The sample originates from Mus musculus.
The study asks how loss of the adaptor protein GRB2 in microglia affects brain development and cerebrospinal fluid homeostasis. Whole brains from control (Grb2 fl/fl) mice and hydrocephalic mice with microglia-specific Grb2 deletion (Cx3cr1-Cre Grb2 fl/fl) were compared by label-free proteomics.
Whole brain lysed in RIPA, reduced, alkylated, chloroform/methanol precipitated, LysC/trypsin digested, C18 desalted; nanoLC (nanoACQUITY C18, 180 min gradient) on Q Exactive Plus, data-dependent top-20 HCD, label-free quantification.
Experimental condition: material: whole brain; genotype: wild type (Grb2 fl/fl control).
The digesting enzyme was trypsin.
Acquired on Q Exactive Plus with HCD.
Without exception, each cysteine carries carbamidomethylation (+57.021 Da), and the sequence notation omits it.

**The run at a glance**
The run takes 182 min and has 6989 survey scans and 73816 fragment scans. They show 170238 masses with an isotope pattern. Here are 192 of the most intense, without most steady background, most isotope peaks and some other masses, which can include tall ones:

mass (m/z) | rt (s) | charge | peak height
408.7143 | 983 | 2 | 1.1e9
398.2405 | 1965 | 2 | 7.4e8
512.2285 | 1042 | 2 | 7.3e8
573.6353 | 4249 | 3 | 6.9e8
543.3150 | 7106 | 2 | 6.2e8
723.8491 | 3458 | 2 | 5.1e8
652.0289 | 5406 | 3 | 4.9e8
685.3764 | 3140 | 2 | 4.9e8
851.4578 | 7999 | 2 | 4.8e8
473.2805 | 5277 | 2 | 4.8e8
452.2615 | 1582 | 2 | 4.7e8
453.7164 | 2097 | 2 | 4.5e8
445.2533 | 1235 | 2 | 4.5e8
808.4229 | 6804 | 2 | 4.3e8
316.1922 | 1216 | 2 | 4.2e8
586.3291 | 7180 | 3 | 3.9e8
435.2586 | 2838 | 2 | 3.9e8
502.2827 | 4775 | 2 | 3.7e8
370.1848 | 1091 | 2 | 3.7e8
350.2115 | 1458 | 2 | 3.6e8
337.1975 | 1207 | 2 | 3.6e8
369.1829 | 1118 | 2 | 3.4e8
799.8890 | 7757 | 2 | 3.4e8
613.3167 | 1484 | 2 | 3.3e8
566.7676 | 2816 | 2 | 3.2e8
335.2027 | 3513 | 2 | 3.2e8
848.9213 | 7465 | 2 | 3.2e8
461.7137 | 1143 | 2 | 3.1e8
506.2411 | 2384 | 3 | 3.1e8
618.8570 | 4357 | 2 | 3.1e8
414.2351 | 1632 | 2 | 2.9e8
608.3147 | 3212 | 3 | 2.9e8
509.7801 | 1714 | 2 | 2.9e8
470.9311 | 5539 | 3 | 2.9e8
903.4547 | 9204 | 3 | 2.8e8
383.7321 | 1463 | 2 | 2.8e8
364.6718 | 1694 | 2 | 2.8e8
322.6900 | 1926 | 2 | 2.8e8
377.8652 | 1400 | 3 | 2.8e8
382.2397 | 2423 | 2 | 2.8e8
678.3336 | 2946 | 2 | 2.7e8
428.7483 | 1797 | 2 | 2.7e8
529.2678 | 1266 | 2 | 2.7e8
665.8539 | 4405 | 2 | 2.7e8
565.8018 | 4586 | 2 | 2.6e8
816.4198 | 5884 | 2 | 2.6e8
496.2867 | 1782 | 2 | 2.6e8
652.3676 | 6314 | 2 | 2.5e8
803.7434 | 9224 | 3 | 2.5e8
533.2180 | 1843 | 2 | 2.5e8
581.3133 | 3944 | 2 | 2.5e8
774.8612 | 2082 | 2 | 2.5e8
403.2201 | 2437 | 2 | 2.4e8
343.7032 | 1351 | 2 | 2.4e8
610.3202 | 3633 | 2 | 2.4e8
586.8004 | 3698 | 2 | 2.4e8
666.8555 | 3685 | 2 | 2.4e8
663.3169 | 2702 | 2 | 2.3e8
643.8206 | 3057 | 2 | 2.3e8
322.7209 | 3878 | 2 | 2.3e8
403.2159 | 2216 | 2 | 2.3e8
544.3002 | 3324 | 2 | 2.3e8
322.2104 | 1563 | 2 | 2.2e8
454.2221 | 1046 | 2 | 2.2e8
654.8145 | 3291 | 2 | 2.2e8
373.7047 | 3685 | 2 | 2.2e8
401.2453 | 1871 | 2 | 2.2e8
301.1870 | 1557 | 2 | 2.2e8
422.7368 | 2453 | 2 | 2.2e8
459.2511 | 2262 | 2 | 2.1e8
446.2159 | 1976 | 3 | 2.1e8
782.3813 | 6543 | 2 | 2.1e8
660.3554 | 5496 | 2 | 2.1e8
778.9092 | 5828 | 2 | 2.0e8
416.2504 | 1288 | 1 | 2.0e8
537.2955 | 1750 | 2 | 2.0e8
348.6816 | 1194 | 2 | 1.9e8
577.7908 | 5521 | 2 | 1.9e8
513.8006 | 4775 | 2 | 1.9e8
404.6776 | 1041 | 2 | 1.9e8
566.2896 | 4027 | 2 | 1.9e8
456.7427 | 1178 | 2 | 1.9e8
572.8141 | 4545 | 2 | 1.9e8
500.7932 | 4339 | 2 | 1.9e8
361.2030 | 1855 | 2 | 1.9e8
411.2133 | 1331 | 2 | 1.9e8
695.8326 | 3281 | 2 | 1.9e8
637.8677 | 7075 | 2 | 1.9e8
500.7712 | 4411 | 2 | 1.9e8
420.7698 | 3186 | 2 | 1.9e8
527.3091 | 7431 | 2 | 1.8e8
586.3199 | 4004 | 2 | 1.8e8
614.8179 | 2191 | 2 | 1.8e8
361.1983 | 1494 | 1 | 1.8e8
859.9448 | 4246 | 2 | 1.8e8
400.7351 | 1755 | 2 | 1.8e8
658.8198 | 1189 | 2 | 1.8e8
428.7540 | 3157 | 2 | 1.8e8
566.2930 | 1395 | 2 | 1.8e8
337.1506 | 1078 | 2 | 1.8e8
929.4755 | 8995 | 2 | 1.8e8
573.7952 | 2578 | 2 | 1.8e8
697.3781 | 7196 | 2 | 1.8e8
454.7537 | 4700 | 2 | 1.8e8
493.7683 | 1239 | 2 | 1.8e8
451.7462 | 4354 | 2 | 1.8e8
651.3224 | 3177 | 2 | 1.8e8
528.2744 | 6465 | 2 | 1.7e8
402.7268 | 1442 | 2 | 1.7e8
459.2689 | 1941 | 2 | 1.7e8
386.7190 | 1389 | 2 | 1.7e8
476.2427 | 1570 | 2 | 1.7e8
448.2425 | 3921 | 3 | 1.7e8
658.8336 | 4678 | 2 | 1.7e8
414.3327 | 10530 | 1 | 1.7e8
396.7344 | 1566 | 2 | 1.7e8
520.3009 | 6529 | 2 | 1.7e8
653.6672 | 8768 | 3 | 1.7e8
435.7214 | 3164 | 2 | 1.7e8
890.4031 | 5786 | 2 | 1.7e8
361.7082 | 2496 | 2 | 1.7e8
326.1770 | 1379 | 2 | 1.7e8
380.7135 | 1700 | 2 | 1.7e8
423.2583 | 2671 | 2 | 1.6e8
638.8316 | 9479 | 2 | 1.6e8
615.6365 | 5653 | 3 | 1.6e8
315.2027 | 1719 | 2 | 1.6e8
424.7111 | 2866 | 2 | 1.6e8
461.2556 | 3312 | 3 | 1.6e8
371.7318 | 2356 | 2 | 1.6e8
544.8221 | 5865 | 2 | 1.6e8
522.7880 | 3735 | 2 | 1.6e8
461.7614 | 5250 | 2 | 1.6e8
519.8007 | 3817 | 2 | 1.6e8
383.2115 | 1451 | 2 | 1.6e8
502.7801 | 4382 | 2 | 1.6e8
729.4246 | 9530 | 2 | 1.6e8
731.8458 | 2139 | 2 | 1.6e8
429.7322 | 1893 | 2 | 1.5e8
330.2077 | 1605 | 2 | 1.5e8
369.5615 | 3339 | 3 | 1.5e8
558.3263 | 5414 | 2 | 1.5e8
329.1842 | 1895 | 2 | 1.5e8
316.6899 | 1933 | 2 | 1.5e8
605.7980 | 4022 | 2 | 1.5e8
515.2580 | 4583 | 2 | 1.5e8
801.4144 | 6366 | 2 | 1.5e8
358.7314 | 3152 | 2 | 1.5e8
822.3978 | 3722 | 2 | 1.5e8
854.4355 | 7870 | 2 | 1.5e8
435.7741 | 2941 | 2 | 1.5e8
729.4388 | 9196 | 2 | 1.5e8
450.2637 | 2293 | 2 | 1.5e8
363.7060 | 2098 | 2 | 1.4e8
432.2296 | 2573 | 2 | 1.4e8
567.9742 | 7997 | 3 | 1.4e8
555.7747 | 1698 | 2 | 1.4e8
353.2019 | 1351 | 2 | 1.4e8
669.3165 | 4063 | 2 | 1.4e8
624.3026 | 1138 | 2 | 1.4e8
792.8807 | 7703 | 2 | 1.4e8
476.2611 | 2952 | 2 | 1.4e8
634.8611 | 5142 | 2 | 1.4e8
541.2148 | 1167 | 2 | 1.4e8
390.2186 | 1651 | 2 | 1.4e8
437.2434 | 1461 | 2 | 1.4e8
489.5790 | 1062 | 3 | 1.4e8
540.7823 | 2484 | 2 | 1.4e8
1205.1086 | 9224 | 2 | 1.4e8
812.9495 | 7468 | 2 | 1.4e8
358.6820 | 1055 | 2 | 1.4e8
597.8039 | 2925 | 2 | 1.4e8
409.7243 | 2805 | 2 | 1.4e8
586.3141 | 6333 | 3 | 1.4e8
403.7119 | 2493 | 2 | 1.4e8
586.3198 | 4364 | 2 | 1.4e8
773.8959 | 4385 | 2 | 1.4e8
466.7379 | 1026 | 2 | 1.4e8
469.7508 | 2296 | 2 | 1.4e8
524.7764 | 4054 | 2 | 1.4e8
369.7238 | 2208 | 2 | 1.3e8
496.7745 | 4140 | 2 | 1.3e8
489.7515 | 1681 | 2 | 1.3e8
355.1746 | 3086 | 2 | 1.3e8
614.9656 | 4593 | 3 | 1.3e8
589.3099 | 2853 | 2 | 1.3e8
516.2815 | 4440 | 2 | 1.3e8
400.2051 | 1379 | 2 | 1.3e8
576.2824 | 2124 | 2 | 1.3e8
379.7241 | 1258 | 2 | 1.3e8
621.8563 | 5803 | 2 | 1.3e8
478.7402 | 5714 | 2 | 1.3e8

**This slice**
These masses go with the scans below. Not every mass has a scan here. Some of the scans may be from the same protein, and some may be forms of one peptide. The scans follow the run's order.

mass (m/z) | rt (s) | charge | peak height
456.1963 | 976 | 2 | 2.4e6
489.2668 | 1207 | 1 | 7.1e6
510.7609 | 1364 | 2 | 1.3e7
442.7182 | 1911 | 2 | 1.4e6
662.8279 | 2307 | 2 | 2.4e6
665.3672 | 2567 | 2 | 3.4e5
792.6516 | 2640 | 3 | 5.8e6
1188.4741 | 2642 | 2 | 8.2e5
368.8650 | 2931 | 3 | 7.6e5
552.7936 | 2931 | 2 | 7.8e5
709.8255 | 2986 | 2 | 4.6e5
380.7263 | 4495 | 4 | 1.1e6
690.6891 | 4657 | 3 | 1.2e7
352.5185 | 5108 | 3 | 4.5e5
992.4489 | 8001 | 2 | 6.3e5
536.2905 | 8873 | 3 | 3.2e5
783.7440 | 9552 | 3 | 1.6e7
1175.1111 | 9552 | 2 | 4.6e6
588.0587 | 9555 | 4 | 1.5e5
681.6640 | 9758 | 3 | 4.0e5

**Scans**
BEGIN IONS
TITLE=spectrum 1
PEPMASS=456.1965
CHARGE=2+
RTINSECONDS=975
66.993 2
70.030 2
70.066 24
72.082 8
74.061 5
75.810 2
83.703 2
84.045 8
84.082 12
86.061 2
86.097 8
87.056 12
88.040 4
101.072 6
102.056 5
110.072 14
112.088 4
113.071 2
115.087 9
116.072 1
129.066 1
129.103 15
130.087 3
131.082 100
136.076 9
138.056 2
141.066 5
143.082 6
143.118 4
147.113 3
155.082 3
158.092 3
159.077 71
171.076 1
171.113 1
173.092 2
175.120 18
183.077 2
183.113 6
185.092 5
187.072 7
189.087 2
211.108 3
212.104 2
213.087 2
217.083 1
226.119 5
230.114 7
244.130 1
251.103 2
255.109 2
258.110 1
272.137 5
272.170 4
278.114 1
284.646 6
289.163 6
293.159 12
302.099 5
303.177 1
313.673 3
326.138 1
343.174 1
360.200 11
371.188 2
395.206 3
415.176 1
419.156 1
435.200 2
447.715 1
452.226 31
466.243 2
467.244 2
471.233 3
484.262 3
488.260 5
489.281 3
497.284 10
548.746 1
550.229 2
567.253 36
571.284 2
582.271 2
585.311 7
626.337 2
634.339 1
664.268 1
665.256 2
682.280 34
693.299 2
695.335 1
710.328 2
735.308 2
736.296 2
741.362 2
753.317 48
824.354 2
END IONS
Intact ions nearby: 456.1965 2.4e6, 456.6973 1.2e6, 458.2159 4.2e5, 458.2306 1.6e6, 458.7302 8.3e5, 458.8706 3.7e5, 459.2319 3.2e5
Best hit: SAADDYNR
P(correct): 99%
Source protein: Sorting nexin-6 (Snx6, Q6P8X1)
What each peak is:
175.120  y1
289.163  y2
452.226  y3
567.253  y4
682.280  y5
753.317  y6
824.354  y7
159.077  b2
230.114  b3
158.092  y1-NH3
272.137  y2-NH3
435.200  y3-NH3
550.229  y4-NH3
664.268  y5-H2O
665.256  y5-NH3
735.308  y6-H2O
736.296  y6-NH3
141.066  b2-H2O
212.104  b3-H2O
131.082  a2
115.087  int. AA-CO
143.082  int. AA
187.072  int. AD
258.110  int. AAD
278.114  int. YN
302.099  int. ADD
87.056  imm. N
88.040  imm. D
112.088  imm. R-NH3
136.076  imm. Y

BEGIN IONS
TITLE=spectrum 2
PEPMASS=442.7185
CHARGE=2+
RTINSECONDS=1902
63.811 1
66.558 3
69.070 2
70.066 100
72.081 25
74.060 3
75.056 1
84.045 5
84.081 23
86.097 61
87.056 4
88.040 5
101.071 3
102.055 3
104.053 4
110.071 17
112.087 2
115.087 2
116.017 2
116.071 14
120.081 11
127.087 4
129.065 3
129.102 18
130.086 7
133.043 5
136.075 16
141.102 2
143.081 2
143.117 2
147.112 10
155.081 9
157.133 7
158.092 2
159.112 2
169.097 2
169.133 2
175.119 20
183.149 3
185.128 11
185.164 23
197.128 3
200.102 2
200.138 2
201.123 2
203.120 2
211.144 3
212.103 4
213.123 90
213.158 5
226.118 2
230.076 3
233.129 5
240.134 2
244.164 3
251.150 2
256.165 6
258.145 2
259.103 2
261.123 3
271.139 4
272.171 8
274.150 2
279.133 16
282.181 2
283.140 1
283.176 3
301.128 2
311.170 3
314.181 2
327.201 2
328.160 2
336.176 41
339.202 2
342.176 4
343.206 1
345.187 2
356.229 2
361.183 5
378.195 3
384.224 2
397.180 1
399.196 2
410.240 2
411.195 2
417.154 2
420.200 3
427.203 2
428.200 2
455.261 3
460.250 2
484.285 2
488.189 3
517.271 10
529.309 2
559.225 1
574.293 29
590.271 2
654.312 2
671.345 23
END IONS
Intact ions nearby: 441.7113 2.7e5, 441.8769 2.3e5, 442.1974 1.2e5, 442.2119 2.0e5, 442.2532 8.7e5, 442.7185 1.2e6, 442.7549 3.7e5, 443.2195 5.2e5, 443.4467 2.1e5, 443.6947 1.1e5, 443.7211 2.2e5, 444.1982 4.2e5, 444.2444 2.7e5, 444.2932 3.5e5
Best hit: IAAAGAGCPP
P(correct): 99%
Source protein: Monoglyceride lipase (Mgll, O35678)
What each peak is:
116.071  y1
213.123  y2
185.128  b2
256.165  b3
327.201  b4
384.224  b5
455.261  b6
157.133  a2
356.229  a5
200.102  int. AAG
271.139  int. AAAG
70.066  imm. P
86.097  imm. L/I
133.043  imm. C(cam)

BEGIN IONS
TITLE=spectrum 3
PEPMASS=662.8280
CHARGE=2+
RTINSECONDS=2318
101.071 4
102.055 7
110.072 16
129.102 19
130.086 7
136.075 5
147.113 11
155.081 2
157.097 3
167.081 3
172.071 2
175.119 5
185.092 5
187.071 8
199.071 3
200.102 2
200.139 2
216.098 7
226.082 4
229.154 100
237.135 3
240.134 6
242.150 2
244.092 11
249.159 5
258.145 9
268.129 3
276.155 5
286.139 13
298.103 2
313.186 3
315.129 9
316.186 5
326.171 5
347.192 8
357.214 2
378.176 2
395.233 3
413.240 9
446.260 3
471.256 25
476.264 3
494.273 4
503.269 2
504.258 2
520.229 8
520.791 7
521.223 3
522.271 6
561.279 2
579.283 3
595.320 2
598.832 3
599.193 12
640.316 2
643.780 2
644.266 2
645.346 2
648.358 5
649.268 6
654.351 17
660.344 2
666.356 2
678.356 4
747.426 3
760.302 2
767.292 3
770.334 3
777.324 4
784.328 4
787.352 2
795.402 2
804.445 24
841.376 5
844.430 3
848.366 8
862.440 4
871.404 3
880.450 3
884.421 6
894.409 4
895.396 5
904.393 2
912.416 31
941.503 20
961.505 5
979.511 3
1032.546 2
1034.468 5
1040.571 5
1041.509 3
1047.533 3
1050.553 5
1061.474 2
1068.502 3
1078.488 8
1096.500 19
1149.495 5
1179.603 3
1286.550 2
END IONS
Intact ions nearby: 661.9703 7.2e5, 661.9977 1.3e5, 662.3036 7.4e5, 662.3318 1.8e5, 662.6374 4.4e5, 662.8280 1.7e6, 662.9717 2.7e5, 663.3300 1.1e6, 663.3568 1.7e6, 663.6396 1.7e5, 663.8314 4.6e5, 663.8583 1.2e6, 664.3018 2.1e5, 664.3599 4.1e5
Best hit: KPGNNEGSGAPSPL
P(correct): 90%
Source protein: Clathrin coat assembly protein AP180 (Snap91, Q61548)
What each peak is:
229.154  y2
316.186  y3
413.240  y4
841.376  b9
912.416  b10
1096.500  b12
395.233  y4-H2O
894.409  b10-H2O
895.396  b10-NH3
1078.488  b12-H2O
884.421  a10
1068.502  a12
216.098  int. SGA
102.055  imm. E

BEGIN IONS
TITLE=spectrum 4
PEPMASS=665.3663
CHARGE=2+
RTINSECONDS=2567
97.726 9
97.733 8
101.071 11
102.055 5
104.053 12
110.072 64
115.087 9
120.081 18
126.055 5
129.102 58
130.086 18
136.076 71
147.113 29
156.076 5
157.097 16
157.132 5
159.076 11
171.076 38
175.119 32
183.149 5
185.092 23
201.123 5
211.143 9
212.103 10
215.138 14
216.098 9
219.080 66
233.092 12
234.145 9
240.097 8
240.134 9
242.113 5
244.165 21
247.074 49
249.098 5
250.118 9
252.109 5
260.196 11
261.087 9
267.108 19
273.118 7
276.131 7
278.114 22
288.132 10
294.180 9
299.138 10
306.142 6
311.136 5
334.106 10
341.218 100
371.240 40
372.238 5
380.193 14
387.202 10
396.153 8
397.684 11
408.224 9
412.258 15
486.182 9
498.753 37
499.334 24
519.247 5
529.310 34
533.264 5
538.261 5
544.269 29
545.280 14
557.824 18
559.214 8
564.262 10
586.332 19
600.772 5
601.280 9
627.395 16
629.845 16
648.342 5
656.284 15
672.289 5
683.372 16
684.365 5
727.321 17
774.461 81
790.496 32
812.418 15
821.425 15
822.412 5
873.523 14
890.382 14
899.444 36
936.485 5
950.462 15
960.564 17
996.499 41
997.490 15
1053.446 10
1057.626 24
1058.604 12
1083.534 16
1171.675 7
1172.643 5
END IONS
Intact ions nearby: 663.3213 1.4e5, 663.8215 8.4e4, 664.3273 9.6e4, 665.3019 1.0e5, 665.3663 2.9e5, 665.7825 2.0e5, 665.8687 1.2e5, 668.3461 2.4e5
Best hit: ASGGPSVFQKPVR
P(correct): 99%
Source protein: Serine/threonine-protein kinase BRSK1 (Brsk1, Q5RJI5)
What each peak is:
175.119  y1
371.240  y3
499.334  y4
627.395  y5
774.461  y6
873.523  y7
960.564  y8
1057.626  y9
529.310  y9++
557.824  y10++
586.332  y11++
629.845  y12++
159.076  b2
216.098  b3
273.118  b4
538.261  b7-H2O
212.103  int. GGP
242.113  int. GPS
101.071  imm. Q
120.081  imm. F
Looks chimeric with: DMSPSEGDVAPPK (2+), giving y1 147.113, y2 244.165, b2 247.074, b3 334.106, y3 341.218, y4 412.258, y7 683.372, y8 812.418, y9 899.444, y10 996.499, y11 1083.534

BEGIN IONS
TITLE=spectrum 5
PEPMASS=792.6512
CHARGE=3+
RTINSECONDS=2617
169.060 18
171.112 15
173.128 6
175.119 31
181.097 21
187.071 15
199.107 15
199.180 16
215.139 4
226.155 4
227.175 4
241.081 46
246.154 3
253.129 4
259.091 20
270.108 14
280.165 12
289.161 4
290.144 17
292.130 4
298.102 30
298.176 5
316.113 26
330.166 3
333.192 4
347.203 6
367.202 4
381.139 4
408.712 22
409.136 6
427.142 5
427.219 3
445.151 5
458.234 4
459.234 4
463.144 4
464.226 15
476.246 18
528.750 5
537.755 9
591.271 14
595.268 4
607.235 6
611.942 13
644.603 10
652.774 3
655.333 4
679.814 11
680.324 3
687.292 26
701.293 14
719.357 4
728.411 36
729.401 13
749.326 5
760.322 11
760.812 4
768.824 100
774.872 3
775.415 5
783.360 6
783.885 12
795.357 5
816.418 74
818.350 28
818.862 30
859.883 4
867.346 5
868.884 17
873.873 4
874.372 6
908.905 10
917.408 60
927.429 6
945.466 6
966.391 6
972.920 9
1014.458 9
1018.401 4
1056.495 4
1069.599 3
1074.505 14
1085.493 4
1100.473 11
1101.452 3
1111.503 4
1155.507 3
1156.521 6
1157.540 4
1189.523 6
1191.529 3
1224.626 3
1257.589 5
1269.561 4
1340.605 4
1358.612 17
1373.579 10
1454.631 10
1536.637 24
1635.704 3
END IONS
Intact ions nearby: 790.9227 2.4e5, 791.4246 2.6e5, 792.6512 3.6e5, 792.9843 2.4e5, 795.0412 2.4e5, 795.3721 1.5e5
Best hit: EGEEPTVYS[Phospho]DDEEPKDETAR
P(correct): 99%
Source protein: Membrane-associated progesterone receptor component 1 (Pgrmc1, O55022)
What each peak is:
175.119  y1
246.154  y2
347.203  y3
476.246  y4
591.271  y5
719.357  y6
816.418  y7
408.712  y7++
945.466  y8
1074.505  y9
537.755  y9++
1189.523  y10
595.268  y10++
652.774  y11++
867.346  y14++
966.391  y16++
187.071  b2
316.113  b3
445.151  b4
458.234  y4-H2O
464.226  y8-H2O++
1056.495  y9-H2O
528.750  y9-H2O++
1373.579  y12-H3PO4
687.292  y12-H3PO4++
1536.637  y13-H3PO4
768.824  y13-H3PO4++
1635.704  y14-H3PO4
818.350  y14-H3PO4++
868.884  y15-H3PO4++
917.408  y16-H3PO4++
169.060  b2-H2O
298.102  b3-H2O
427.142  b4-H2O
171.112  int. PT-CO
181.097  int. PT-H2O
199.107  int. PT
226.155  int. PK
241.081  int. EE-H2O
259.091  int. EE
280.165  int. PTV-H2O
298.176  int. PTV
427.219  int. EPTV

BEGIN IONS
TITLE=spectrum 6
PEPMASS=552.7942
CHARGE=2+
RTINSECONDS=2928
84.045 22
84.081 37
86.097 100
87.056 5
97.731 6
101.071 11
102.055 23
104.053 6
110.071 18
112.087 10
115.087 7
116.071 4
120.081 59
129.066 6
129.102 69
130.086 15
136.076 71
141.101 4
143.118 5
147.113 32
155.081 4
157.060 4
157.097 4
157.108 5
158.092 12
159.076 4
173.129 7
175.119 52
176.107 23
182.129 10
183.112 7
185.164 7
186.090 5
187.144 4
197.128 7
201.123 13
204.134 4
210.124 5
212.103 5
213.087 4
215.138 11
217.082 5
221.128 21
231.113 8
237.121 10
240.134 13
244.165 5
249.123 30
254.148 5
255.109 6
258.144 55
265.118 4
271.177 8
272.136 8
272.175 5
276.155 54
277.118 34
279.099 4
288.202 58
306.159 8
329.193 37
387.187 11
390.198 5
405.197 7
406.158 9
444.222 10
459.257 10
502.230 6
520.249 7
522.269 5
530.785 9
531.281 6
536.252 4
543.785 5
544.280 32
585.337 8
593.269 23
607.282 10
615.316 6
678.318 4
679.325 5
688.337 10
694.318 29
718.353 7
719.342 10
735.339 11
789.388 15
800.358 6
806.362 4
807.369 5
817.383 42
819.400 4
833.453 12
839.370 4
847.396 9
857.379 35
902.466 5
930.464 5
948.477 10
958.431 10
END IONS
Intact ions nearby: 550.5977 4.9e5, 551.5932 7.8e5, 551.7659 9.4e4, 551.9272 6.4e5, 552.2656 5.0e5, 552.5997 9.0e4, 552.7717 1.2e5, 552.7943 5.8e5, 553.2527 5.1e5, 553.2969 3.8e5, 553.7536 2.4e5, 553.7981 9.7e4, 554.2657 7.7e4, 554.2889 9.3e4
Best hit: RDFTPAELR
P(correct): 99%
Source protein: Membrane-associated progesterone receptor component 1 (Pgrmc1, O55022)
What each peak is:
175.119  y1
288.202  y2
585.337  y5
833.453  y7
948.477  y8
272.136  b2
520.249  b4
688.337  b6
817.383  b7
930.464  b8
157.108  y1-H2O
158.092  y1-NH3
271.177  y2-NH3
255.109  b2-NH3
800.358  b7-NH3
789.388  a7
902.466  a8
543.785  precursor-H2O++
544.280  precursor-NH3++
84.045  imm. E-H2O
86.097  imm. L/I
102.055  imm. E
112.087  imm. R-NH3
120.081  imm. F

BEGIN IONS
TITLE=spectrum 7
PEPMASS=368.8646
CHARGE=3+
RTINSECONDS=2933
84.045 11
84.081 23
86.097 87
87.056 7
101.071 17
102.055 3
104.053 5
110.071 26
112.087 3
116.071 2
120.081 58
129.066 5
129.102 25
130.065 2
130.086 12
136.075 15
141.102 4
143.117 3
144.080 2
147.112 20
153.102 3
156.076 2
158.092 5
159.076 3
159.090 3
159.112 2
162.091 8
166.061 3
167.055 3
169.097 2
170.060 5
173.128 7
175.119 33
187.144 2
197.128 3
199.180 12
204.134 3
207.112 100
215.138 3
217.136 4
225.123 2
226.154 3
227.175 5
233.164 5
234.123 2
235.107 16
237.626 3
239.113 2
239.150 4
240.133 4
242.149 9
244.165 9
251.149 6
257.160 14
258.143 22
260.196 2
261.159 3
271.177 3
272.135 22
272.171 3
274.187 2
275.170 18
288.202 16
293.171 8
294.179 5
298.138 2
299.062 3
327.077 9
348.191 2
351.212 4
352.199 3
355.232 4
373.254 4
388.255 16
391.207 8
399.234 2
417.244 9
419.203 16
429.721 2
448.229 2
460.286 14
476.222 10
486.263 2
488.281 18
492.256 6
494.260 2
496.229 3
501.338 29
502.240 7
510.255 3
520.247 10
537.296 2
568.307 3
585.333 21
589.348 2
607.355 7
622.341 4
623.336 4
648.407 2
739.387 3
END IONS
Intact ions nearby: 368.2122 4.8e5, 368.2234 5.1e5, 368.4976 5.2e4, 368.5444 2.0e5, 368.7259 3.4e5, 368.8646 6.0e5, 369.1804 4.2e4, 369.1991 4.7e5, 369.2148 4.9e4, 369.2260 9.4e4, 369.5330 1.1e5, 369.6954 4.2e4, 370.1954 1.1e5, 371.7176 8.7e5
The same neutral mass as scan 6, at another charge and at about the same time. Shared peaks include scan 6's b2, b4, y1, y2 and y5.
Best hit: RDFTPAELR
P(correct): 99%
Source protein: Membrane-associated progesterone receptor component 1 (Pgrmc1, O55022)
What each peak is:
175.119  y1
288.202  y2
417.244  y3
488.281  y4
585.333  y5
293.171  y5++
272.135  b2
419.203  b3
520.247  b4
158.092  y1-NH3
271.177  y2-NH3
399.234  y3-H2O
568.307  y5-NH3
502.240  b4-H2O
391.207  a3
492.256  a4
298.138  int. PAE
84.045  imm. E-H2O
86.097  imm. L/I
102.055  imm. E
112.087  imm. R-NH3
120.081  imm. F

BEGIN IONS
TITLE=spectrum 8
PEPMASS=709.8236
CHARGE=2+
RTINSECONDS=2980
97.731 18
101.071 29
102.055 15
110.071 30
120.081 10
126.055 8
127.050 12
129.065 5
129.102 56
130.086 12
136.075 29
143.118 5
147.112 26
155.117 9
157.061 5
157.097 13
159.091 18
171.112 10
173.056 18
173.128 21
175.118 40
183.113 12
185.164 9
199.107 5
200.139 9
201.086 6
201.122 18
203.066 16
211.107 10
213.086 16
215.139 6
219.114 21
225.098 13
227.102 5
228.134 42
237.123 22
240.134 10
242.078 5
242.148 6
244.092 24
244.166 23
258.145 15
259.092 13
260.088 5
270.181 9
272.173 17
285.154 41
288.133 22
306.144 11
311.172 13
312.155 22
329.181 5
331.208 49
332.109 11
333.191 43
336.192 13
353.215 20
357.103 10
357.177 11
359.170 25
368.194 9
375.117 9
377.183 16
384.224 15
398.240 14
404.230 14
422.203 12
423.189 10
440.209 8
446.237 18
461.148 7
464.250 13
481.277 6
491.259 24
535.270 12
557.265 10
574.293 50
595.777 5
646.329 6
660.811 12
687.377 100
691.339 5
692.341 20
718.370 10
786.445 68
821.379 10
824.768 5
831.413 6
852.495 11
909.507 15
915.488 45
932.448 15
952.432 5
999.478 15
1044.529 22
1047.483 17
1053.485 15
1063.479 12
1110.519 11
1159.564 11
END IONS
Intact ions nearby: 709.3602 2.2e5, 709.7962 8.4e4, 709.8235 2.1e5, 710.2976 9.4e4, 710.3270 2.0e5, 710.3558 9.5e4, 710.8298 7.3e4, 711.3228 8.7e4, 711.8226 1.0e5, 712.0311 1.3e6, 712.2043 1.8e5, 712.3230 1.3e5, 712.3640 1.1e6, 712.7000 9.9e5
Best hit: GDSDEEVIQDGVR
P(correct): 99%
Source protein: Iron-sulfur cluster assembly 1 homolog, mitochondrial (Isca1, Q9D924)
What each peak is:
175.118  y1
331.208  y3
446.237  y4
574.293  y5
687.377  y6
786.445  y7
915.488  y8
1044.529  y9
1159.564  y10
173.056  b2
260.088  b3
375.117  b4
557.265  y5-NH3
242.078  b3-H2O
357.103  b4-H2O
332.109  int. SDE
357.177  int. IQD
461.148  int. SDEE
101.071  imm. Q
102.055  imm. E

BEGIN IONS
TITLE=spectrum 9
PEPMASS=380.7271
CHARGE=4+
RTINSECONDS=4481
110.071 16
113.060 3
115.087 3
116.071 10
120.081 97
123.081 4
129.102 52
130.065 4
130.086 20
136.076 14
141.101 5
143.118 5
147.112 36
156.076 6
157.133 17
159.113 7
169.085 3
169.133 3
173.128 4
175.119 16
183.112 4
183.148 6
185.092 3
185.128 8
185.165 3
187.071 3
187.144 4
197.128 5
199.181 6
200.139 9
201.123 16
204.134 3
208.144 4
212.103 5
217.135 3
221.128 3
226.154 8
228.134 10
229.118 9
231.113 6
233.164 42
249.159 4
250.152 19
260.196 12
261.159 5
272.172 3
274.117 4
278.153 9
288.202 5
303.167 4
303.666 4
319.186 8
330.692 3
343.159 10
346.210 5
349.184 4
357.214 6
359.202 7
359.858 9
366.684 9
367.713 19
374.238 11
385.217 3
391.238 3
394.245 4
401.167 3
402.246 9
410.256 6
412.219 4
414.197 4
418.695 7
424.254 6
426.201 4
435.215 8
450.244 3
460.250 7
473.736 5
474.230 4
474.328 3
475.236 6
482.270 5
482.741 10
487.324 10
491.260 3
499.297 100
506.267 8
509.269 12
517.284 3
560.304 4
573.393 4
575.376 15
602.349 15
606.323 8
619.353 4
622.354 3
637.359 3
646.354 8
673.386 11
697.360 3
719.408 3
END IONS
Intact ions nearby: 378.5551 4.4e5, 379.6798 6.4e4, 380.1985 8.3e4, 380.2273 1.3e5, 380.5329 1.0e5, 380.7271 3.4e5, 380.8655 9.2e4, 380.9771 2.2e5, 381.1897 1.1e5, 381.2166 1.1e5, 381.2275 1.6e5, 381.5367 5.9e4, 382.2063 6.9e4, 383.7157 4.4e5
Best hit: KPPAKDPLADLNIK
P(correct): 99%
Source protein: Clathrin coat assembly protein AP180 (Snap91, Q61548)
What each peak is:
147.112  y1
260.196  y2
374.238  y3
487.324  y4
602.349  y5
673.386  y6
226.154  b2
394.245  b4
637.359  b6
319.186  b6++
367.713  b7++
424.254  b8++
517.284  b10++
129.102  y1-H2O
130.086  y1-NH3
357.214  y3-NH3
491.260  y9-NH3++
208.144  b2-H2O
619.353  b6-H2O
359.202  b7-NH3++

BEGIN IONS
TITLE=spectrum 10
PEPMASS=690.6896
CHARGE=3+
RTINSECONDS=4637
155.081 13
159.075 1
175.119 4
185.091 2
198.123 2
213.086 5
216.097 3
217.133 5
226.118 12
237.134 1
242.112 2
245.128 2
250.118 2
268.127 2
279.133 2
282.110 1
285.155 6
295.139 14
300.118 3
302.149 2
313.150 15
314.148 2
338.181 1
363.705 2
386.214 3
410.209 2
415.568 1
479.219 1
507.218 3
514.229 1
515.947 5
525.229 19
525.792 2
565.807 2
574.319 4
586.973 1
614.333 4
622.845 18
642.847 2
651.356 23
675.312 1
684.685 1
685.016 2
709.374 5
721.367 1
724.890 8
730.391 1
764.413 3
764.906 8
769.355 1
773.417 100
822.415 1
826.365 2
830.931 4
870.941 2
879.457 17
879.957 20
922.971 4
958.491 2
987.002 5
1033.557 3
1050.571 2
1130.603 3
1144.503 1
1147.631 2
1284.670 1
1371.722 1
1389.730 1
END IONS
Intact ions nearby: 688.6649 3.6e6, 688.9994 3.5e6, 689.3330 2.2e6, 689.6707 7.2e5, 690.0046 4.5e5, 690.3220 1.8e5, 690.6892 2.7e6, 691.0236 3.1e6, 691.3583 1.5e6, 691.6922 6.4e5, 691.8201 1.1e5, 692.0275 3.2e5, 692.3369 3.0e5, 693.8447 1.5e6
Best hit: unidentified

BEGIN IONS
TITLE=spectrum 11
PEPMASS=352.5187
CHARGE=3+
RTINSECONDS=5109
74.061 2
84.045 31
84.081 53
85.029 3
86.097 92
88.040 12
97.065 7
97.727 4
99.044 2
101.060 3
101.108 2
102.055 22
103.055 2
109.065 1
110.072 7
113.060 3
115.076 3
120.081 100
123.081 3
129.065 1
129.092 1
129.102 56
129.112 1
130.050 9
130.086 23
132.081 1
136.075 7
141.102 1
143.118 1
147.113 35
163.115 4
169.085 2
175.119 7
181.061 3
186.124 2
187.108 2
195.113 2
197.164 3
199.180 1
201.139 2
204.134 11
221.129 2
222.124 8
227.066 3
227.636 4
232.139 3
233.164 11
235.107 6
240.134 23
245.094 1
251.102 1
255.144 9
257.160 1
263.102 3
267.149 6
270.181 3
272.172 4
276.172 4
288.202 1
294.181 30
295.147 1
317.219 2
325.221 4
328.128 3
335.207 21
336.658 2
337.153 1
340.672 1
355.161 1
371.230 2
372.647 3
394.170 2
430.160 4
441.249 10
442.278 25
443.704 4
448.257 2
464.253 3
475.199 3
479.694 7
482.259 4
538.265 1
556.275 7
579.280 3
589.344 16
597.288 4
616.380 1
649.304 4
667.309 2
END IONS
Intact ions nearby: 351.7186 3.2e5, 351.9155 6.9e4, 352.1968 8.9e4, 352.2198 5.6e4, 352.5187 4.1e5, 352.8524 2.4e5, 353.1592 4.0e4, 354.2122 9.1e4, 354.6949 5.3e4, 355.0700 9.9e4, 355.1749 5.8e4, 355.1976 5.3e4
Best hit: EKLEDFFK
P(correct): 99%
Source protein: Sorting nexin-6 (Snx6, Q6P8X1)
What each peak is:
147.113  y1
74.061  y1++
294.181  y2
441.249  y3
221.129  y3++
556.275  y4
371.230  b3
129.102  y1-H2O
130.086  y1-NH3
276.172  y2-H2O
538.265  y4-H2O
667.309  y5-H2O
240.134  b2-H2O
482.259  b4-H2O
597.288  b5-H2O
102.055  a1
235.107  int. DF-CO
263.102  int. DF
84.045  imm. E-H2O
84.081  imm. K-NH3
86.097  imm. L/I
88.040  imm. D
101.108  imm. K
120.081  imm. F

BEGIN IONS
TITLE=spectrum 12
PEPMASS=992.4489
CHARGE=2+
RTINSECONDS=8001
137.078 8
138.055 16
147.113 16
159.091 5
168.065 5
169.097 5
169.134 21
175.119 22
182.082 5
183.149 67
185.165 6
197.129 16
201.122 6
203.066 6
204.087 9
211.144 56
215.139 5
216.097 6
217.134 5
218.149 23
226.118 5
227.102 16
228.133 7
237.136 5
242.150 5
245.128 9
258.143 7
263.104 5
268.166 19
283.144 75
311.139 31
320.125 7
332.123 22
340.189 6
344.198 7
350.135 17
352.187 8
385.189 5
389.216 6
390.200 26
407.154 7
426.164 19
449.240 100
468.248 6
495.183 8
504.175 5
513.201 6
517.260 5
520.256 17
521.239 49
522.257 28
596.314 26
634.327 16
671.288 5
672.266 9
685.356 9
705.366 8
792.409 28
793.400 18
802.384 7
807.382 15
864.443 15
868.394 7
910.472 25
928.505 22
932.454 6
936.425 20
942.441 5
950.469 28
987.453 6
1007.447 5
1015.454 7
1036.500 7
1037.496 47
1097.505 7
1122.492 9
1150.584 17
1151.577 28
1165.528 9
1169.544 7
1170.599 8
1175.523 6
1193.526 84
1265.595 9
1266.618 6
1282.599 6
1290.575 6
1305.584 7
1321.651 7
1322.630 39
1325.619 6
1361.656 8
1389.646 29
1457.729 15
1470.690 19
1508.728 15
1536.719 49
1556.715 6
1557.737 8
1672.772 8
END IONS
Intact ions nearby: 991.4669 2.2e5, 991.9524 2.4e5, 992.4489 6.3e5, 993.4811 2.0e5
Best hit: no confident match

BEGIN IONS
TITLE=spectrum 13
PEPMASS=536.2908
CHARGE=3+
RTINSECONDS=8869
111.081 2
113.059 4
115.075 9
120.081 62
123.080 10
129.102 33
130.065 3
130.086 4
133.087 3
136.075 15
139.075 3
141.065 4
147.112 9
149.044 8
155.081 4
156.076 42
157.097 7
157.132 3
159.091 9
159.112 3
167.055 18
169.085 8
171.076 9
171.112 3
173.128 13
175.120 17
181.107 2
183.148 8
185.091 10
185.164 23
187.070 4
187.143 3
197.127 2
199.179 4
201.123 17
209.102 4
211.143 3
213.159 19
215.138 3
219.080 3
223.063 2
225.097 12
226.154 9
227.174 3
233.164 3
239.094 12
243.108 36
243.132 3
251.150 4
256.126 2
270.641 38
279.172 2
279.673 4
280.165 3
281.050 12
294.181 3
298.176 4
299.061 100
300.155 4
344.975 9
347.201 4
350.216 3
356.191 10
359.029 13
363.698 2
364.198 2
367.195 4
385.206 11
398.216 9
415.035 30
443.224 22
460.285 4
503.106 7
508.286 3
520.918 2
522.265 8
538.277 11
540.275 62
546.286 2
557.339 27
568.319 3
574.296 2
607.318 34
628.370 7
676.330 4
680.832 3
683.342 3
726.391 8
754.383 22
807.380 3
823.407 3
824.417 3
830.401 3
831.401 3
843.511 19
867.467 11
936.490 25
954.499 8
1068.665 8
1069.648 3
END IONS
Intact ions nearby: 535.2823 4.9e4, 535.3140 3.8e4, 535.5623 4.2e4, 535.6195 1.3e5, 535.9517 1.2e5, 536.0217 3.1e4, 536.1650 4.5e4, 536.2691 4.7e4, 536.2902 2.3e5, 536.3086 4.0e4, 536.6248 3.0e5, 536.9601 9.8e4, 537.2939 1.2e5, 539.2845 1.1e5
Best hit: ADIVHAFLSIPSLSH
P(correct): 99%
Source protein: Serine/threonine-protein kinase BRSK1 (Brsk1, Q5RJI5) (or a close relative)
What each peak is:
156.076  y1
243.108  y2
356.191  y3
443.224  y4
540.275  y5
270.641  y5++
187.070  b2
300.155  b3
607.318  b6
754.383  b7
867.467  b8
954.499  b9
726.391  b14++
225.097  y2-H2O
522.265  y5-H2O
936.490  b9-H2O
280.165  int. SIP-H2O
298.176  int. SIP
350.216  int. IVH
385.206  int. SIPS
120.081  imm. F

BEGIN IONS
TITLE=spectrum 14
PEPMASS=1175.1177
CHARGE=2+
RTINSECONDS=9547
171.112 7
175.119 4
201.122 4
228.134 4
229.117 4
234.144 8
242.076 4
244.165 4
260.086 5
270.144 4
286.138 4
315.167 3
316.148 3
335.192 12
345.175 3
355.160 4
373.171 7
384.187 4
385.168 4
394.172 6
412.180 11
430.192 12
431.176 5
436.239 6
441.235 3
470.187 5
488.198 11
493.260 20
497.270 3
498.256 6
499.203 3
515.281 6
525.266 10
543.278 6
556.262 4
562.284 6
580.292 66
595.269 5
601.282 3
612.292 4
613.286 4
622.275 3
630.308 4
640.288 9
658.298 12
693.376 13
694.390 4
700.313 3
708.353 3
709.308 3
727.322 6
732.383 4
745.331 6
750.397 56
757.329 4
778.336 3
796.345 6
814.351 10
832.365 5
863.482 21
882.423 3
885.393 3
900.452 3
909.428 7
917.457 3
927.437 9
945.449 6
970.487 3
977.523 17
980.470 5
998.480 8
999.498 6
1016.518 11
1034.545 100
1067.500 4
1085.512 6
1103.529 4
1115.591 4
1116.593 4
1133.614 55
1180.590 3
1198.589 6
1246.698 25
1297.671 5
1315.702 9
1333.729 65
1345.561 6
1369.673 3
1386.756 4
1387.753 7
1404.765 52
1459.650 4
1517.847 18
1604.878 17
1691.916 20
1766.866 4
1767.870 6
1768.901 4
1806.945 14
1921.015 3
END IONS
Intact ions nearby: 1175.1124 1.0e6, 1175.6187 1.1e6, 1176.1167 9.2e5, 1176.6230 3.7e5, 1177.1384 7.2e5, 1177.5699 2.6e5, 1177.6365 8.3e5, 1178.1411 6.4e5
Best hit: GLGSDLDSSLASLVGNLGISGTTSK
P(correct): 90%
Source protein: Clathrin coat assembly protein AP180 (Snap91, Q61548)
What each peak is:
234.144  y2
335.192  y3
436.239  y4
493.260  y5
580.292  y6
693.376  y7
750.397  y8
863.482  y9
977.523  y10
1034.545  y11
1133.614  y12
1246.698  y13
1333.729  y14
1404.765  y15
1517.847  y16
1604.878  y17
1691.916  y18
1806.945  y19
171.112  b2
228.134  b3
315.167  b4
430.192  b5
543.278  b6
658.298  b7
745.331  b8
832.365  b9
945.449  b10
562.284  y6-H2O
732.383  y8-H2O
1116.593  y12-NH3
1386.756  y15-H2O
412.180  b5-H2O
525.266  b6-H2O
640.288  b7-H2O
727.322  b8-H2O
814.351  b9-H2O
927.437  b10-H2O
998.480  b11-H2O
1085.512  b12-H2O
1198.589  b13-H2O
1297.671  b14-H2O
515.281  a6
630.308  a7
917.457  a10
201.122  int. SL
229.117  int. DL
242.076  int. GSD-H2O
260.086  int. GSD
316.148  int. SDL
373.171  int. LGSD
431.176  int. SDLD
1387.753  y15-H2O isotope

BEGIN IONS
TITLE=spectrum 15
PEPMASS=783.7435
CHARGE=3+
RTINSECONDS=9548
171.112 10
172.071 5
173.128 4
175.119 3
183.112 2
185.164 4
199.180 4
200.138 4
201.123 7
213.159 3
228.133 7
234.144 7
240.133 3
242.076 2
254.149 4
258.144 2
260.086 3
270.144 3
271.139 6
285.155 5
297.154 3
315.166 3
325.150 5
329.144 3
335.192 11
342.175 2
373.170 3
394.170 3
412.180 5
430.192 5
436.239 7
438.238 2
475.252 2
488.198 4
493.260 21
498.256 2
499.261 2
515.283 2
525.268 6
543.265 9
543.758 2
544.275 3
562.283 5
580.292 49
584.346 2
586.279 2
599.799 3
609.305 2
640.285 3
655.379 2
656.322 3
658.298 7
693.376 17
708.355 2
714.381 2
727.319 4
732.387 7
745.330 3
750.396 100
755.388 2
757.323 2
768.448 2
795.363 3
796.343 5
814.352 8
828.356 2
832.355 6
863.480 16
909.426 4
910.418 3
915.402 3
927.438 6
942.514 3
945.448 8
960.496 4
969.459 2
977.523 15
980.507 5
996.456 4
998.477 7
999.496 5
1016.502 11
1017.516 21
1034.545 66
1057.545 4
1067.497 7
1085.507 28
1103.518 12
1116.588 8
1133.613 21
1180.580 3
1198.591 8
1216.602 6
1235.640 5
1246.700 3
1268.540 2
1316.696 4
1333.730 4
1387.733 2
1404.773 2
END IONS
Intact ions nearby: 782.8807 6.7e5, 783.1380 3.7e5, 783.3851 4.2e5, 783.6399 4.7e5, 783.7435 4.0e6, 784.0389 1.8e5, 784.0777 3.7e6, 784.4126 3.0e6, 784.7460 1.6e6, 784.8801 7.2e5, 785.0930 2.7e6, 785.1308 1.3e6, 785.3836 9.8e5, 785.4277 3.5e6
The same neutral mass as scan 14, at another charge and at about the same time. Shared peaks include that scan's y8, y9, y10, y11, y12, y13, y14 and y15.
Best hit: GLGSDLDSSLASLVGNLGISGTTSK
P(correct): 99%
Source protein: Clathrin coat assembly protein AP180 (Snap91, Q61548)
What each peak is:
234.144  y2
335.192  y3
436.239  y4
493.260  y5
580.292  y6
693.376  y7
750.396  y8
863.480  y9
977.523  y10
1034.545  y11
1133.613  y12
1246.700  y13
1333.730  y14
1404.773  y15
171.112  b2
228.133  b3
315.166  b4
430.192  b5
658.298  b7
745.330  b8
945.448  b10
1103.518  b12
1216.602  b13
475.252  y5-H2O
562.283  y6-H2O
732.387  y8-H2O
960.496  y10-NH3
1017.516  y11-NH3
1116.588  y12-NH3
1316.696  y14-NH3
1387.733  y15-NH3
297.154  b4-H2O
412.180  b5-H2O
525.268  b6-H2O
727.319  b8-H2O
814.352  b9-H2O
927.438  b10-H2O
998.477  b11-H2O
1085.507  b12-H2O
1198.591  b13-H2O
200.138  a3
172.071  int. GN
173.128  int. SL-CO
183.112  int. SL-H2O
185.164  int. LV-CO
201.123  int. SL
213.159  int. LV
240.133  int. LGS-H2O
242.076  int. GSD-H2O
258.144  int. LGS
260.086  int. GSD
271.139  int. VGN
285.155  int. GNL
342.175  int. GNLG
373.170  int. LGSD

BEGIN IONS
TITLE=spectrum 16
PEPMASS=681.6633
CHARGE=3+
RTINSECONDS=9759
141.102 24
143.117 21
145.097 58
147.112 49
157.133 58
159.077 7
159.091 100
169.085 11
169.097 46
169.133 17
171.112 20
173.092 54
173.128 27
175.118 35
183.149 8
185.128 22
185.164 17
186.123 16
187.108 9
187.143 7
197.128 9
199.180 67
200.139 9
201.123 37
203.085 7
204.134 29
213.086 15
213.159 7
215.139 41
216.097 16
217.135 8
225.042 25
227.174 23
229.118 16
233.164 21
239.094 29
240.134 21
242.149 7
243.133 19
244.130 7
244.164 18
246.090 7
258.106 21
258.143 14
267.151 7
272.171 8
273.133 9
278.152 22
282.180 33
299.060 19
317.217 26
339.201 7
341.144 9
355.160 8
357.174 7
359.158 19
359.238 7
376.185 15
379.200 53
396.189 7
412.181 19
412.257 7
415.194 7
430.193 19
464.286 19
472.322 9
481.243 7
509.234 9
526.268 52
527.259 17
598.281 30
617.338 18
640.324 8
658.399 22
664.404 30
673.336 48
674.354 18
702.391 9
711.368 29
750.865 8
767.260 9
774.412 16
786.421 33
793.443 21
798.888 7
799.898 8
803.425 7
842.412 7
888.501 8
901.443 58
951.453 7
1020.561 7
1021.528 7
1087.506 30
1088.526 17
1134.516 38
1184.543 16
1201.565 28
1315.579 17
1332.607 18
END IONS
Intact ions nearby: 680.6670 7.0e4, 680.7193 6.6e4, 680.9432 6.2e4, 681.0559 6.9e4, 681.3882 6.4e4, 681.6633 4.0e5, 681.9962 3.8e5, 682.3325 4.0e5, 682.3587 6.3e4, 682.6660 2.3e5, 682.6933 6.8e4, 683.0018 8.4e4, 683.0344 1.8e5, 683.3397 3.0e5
Best hit: TAADAPAIMNWDLFFTMK
P(correct): 99%
Source protein: Prolyl endopeptidase-like (Prepl, Q8C167)
What each peak is:
147.112  y1
278.152  y2
379.200  y3
526.268  y4
673.336  y5
786.421  y6
901.443  y7
1201.565  y9
1332.607  y10
173.092  b2
244.130  b3
359.158  b4
430.193  b5
598.281  b7
711.368  b8
842.412  b9
1184.543  y9-NH3
1315.579  y10-NH3
798.888  y13-NH3++
341.144  b4-H2O
412.181  b5-H2O
509.234  b6-H2O
145.097  a2
240.134  int. APA
258.106  int. AAD
282.180  int. PAI
355.160  int. ADAP
376.185  int. DLF
396.189  int. FFT
415.194  int. WDL
159.091  imm. W

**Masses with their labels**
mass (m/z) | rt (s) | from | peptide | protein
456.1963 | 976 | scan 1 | SAADDYNR | Snx6
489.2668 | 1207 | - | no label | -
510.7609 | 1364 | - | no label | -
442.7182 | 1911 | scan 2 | IAAAGAGCPP | Mgll
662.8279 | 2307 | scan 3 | KPGNNEGSGAPSPL | Snap91
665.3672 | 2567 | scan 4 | ASGGPSVFQKPVR | Brsk1
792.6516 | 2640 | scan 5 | EGEEPTVYS[Phospho]DDEEPKDETAR | Pgrmc1
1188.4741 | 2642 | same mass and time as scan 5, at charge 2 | EGEEPTVYS[Phospho]DDEEPKDETAR | Pgrmc1
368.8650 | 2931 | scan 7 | RDFTPAELR | Pgrmc1
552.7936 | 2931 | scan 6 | RDFTPAELR | Pgrmc1
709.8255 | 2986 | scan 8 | GDSDEEVIQDGVR | Isca1
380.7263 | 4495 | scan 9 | KPPAKDPLADLNIK | Snap91
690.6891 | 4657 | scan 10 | no label | -
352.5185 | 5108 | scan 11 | EKLEDFFK | Snx6
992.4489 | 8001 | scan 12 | no label | -
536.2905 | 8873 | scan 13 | ADIVHAFLSIPSLSH | Brsk1 (or a close relative)
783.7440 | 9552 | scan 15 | GLGSDLDSSLASLVGNLGISGTTSK | Snap91
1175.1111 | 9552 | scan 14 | GLGSDLDSSLASLVGNLGISGTTSK | Snap91
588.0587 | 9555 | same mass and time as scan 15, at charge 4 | GLGSDLDSSLASLVGNLGISGTTSK | Snap91
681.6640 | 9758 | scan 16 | TAADAPAIMNWDLFFTMK | Prepl

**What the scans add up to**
- Scans 1 and 11: 2 peptides of Sorting nexin-6 (Snx6, Q6P8X1). These scans cover residues 182-189 and 240-247 of its 406 residues.
- Scans 3, 9, 14 and 15: 3 peptides of Clathrin coat assembly protein AP180 (Snap91, Q61548). These scans cover residues 289-302, 750-774 and 885-898 of its 901 residues.
- Scans 4 and 13: 2 peptides of Serine/threonine-protein kinase BRSK1 (Brsk1, Q5RJI5). These scans cover residues 622-636 and 650-662 of its 778 residues. 1 of the peptides could also come from a close relative.
- Scans 5, 6 and 7: 2 peptides of Membrane-associated progesterone receptor component 1 (Pgrmc1, O55022). These scans cover residues 71-79 and 173-192 of its 195 residues.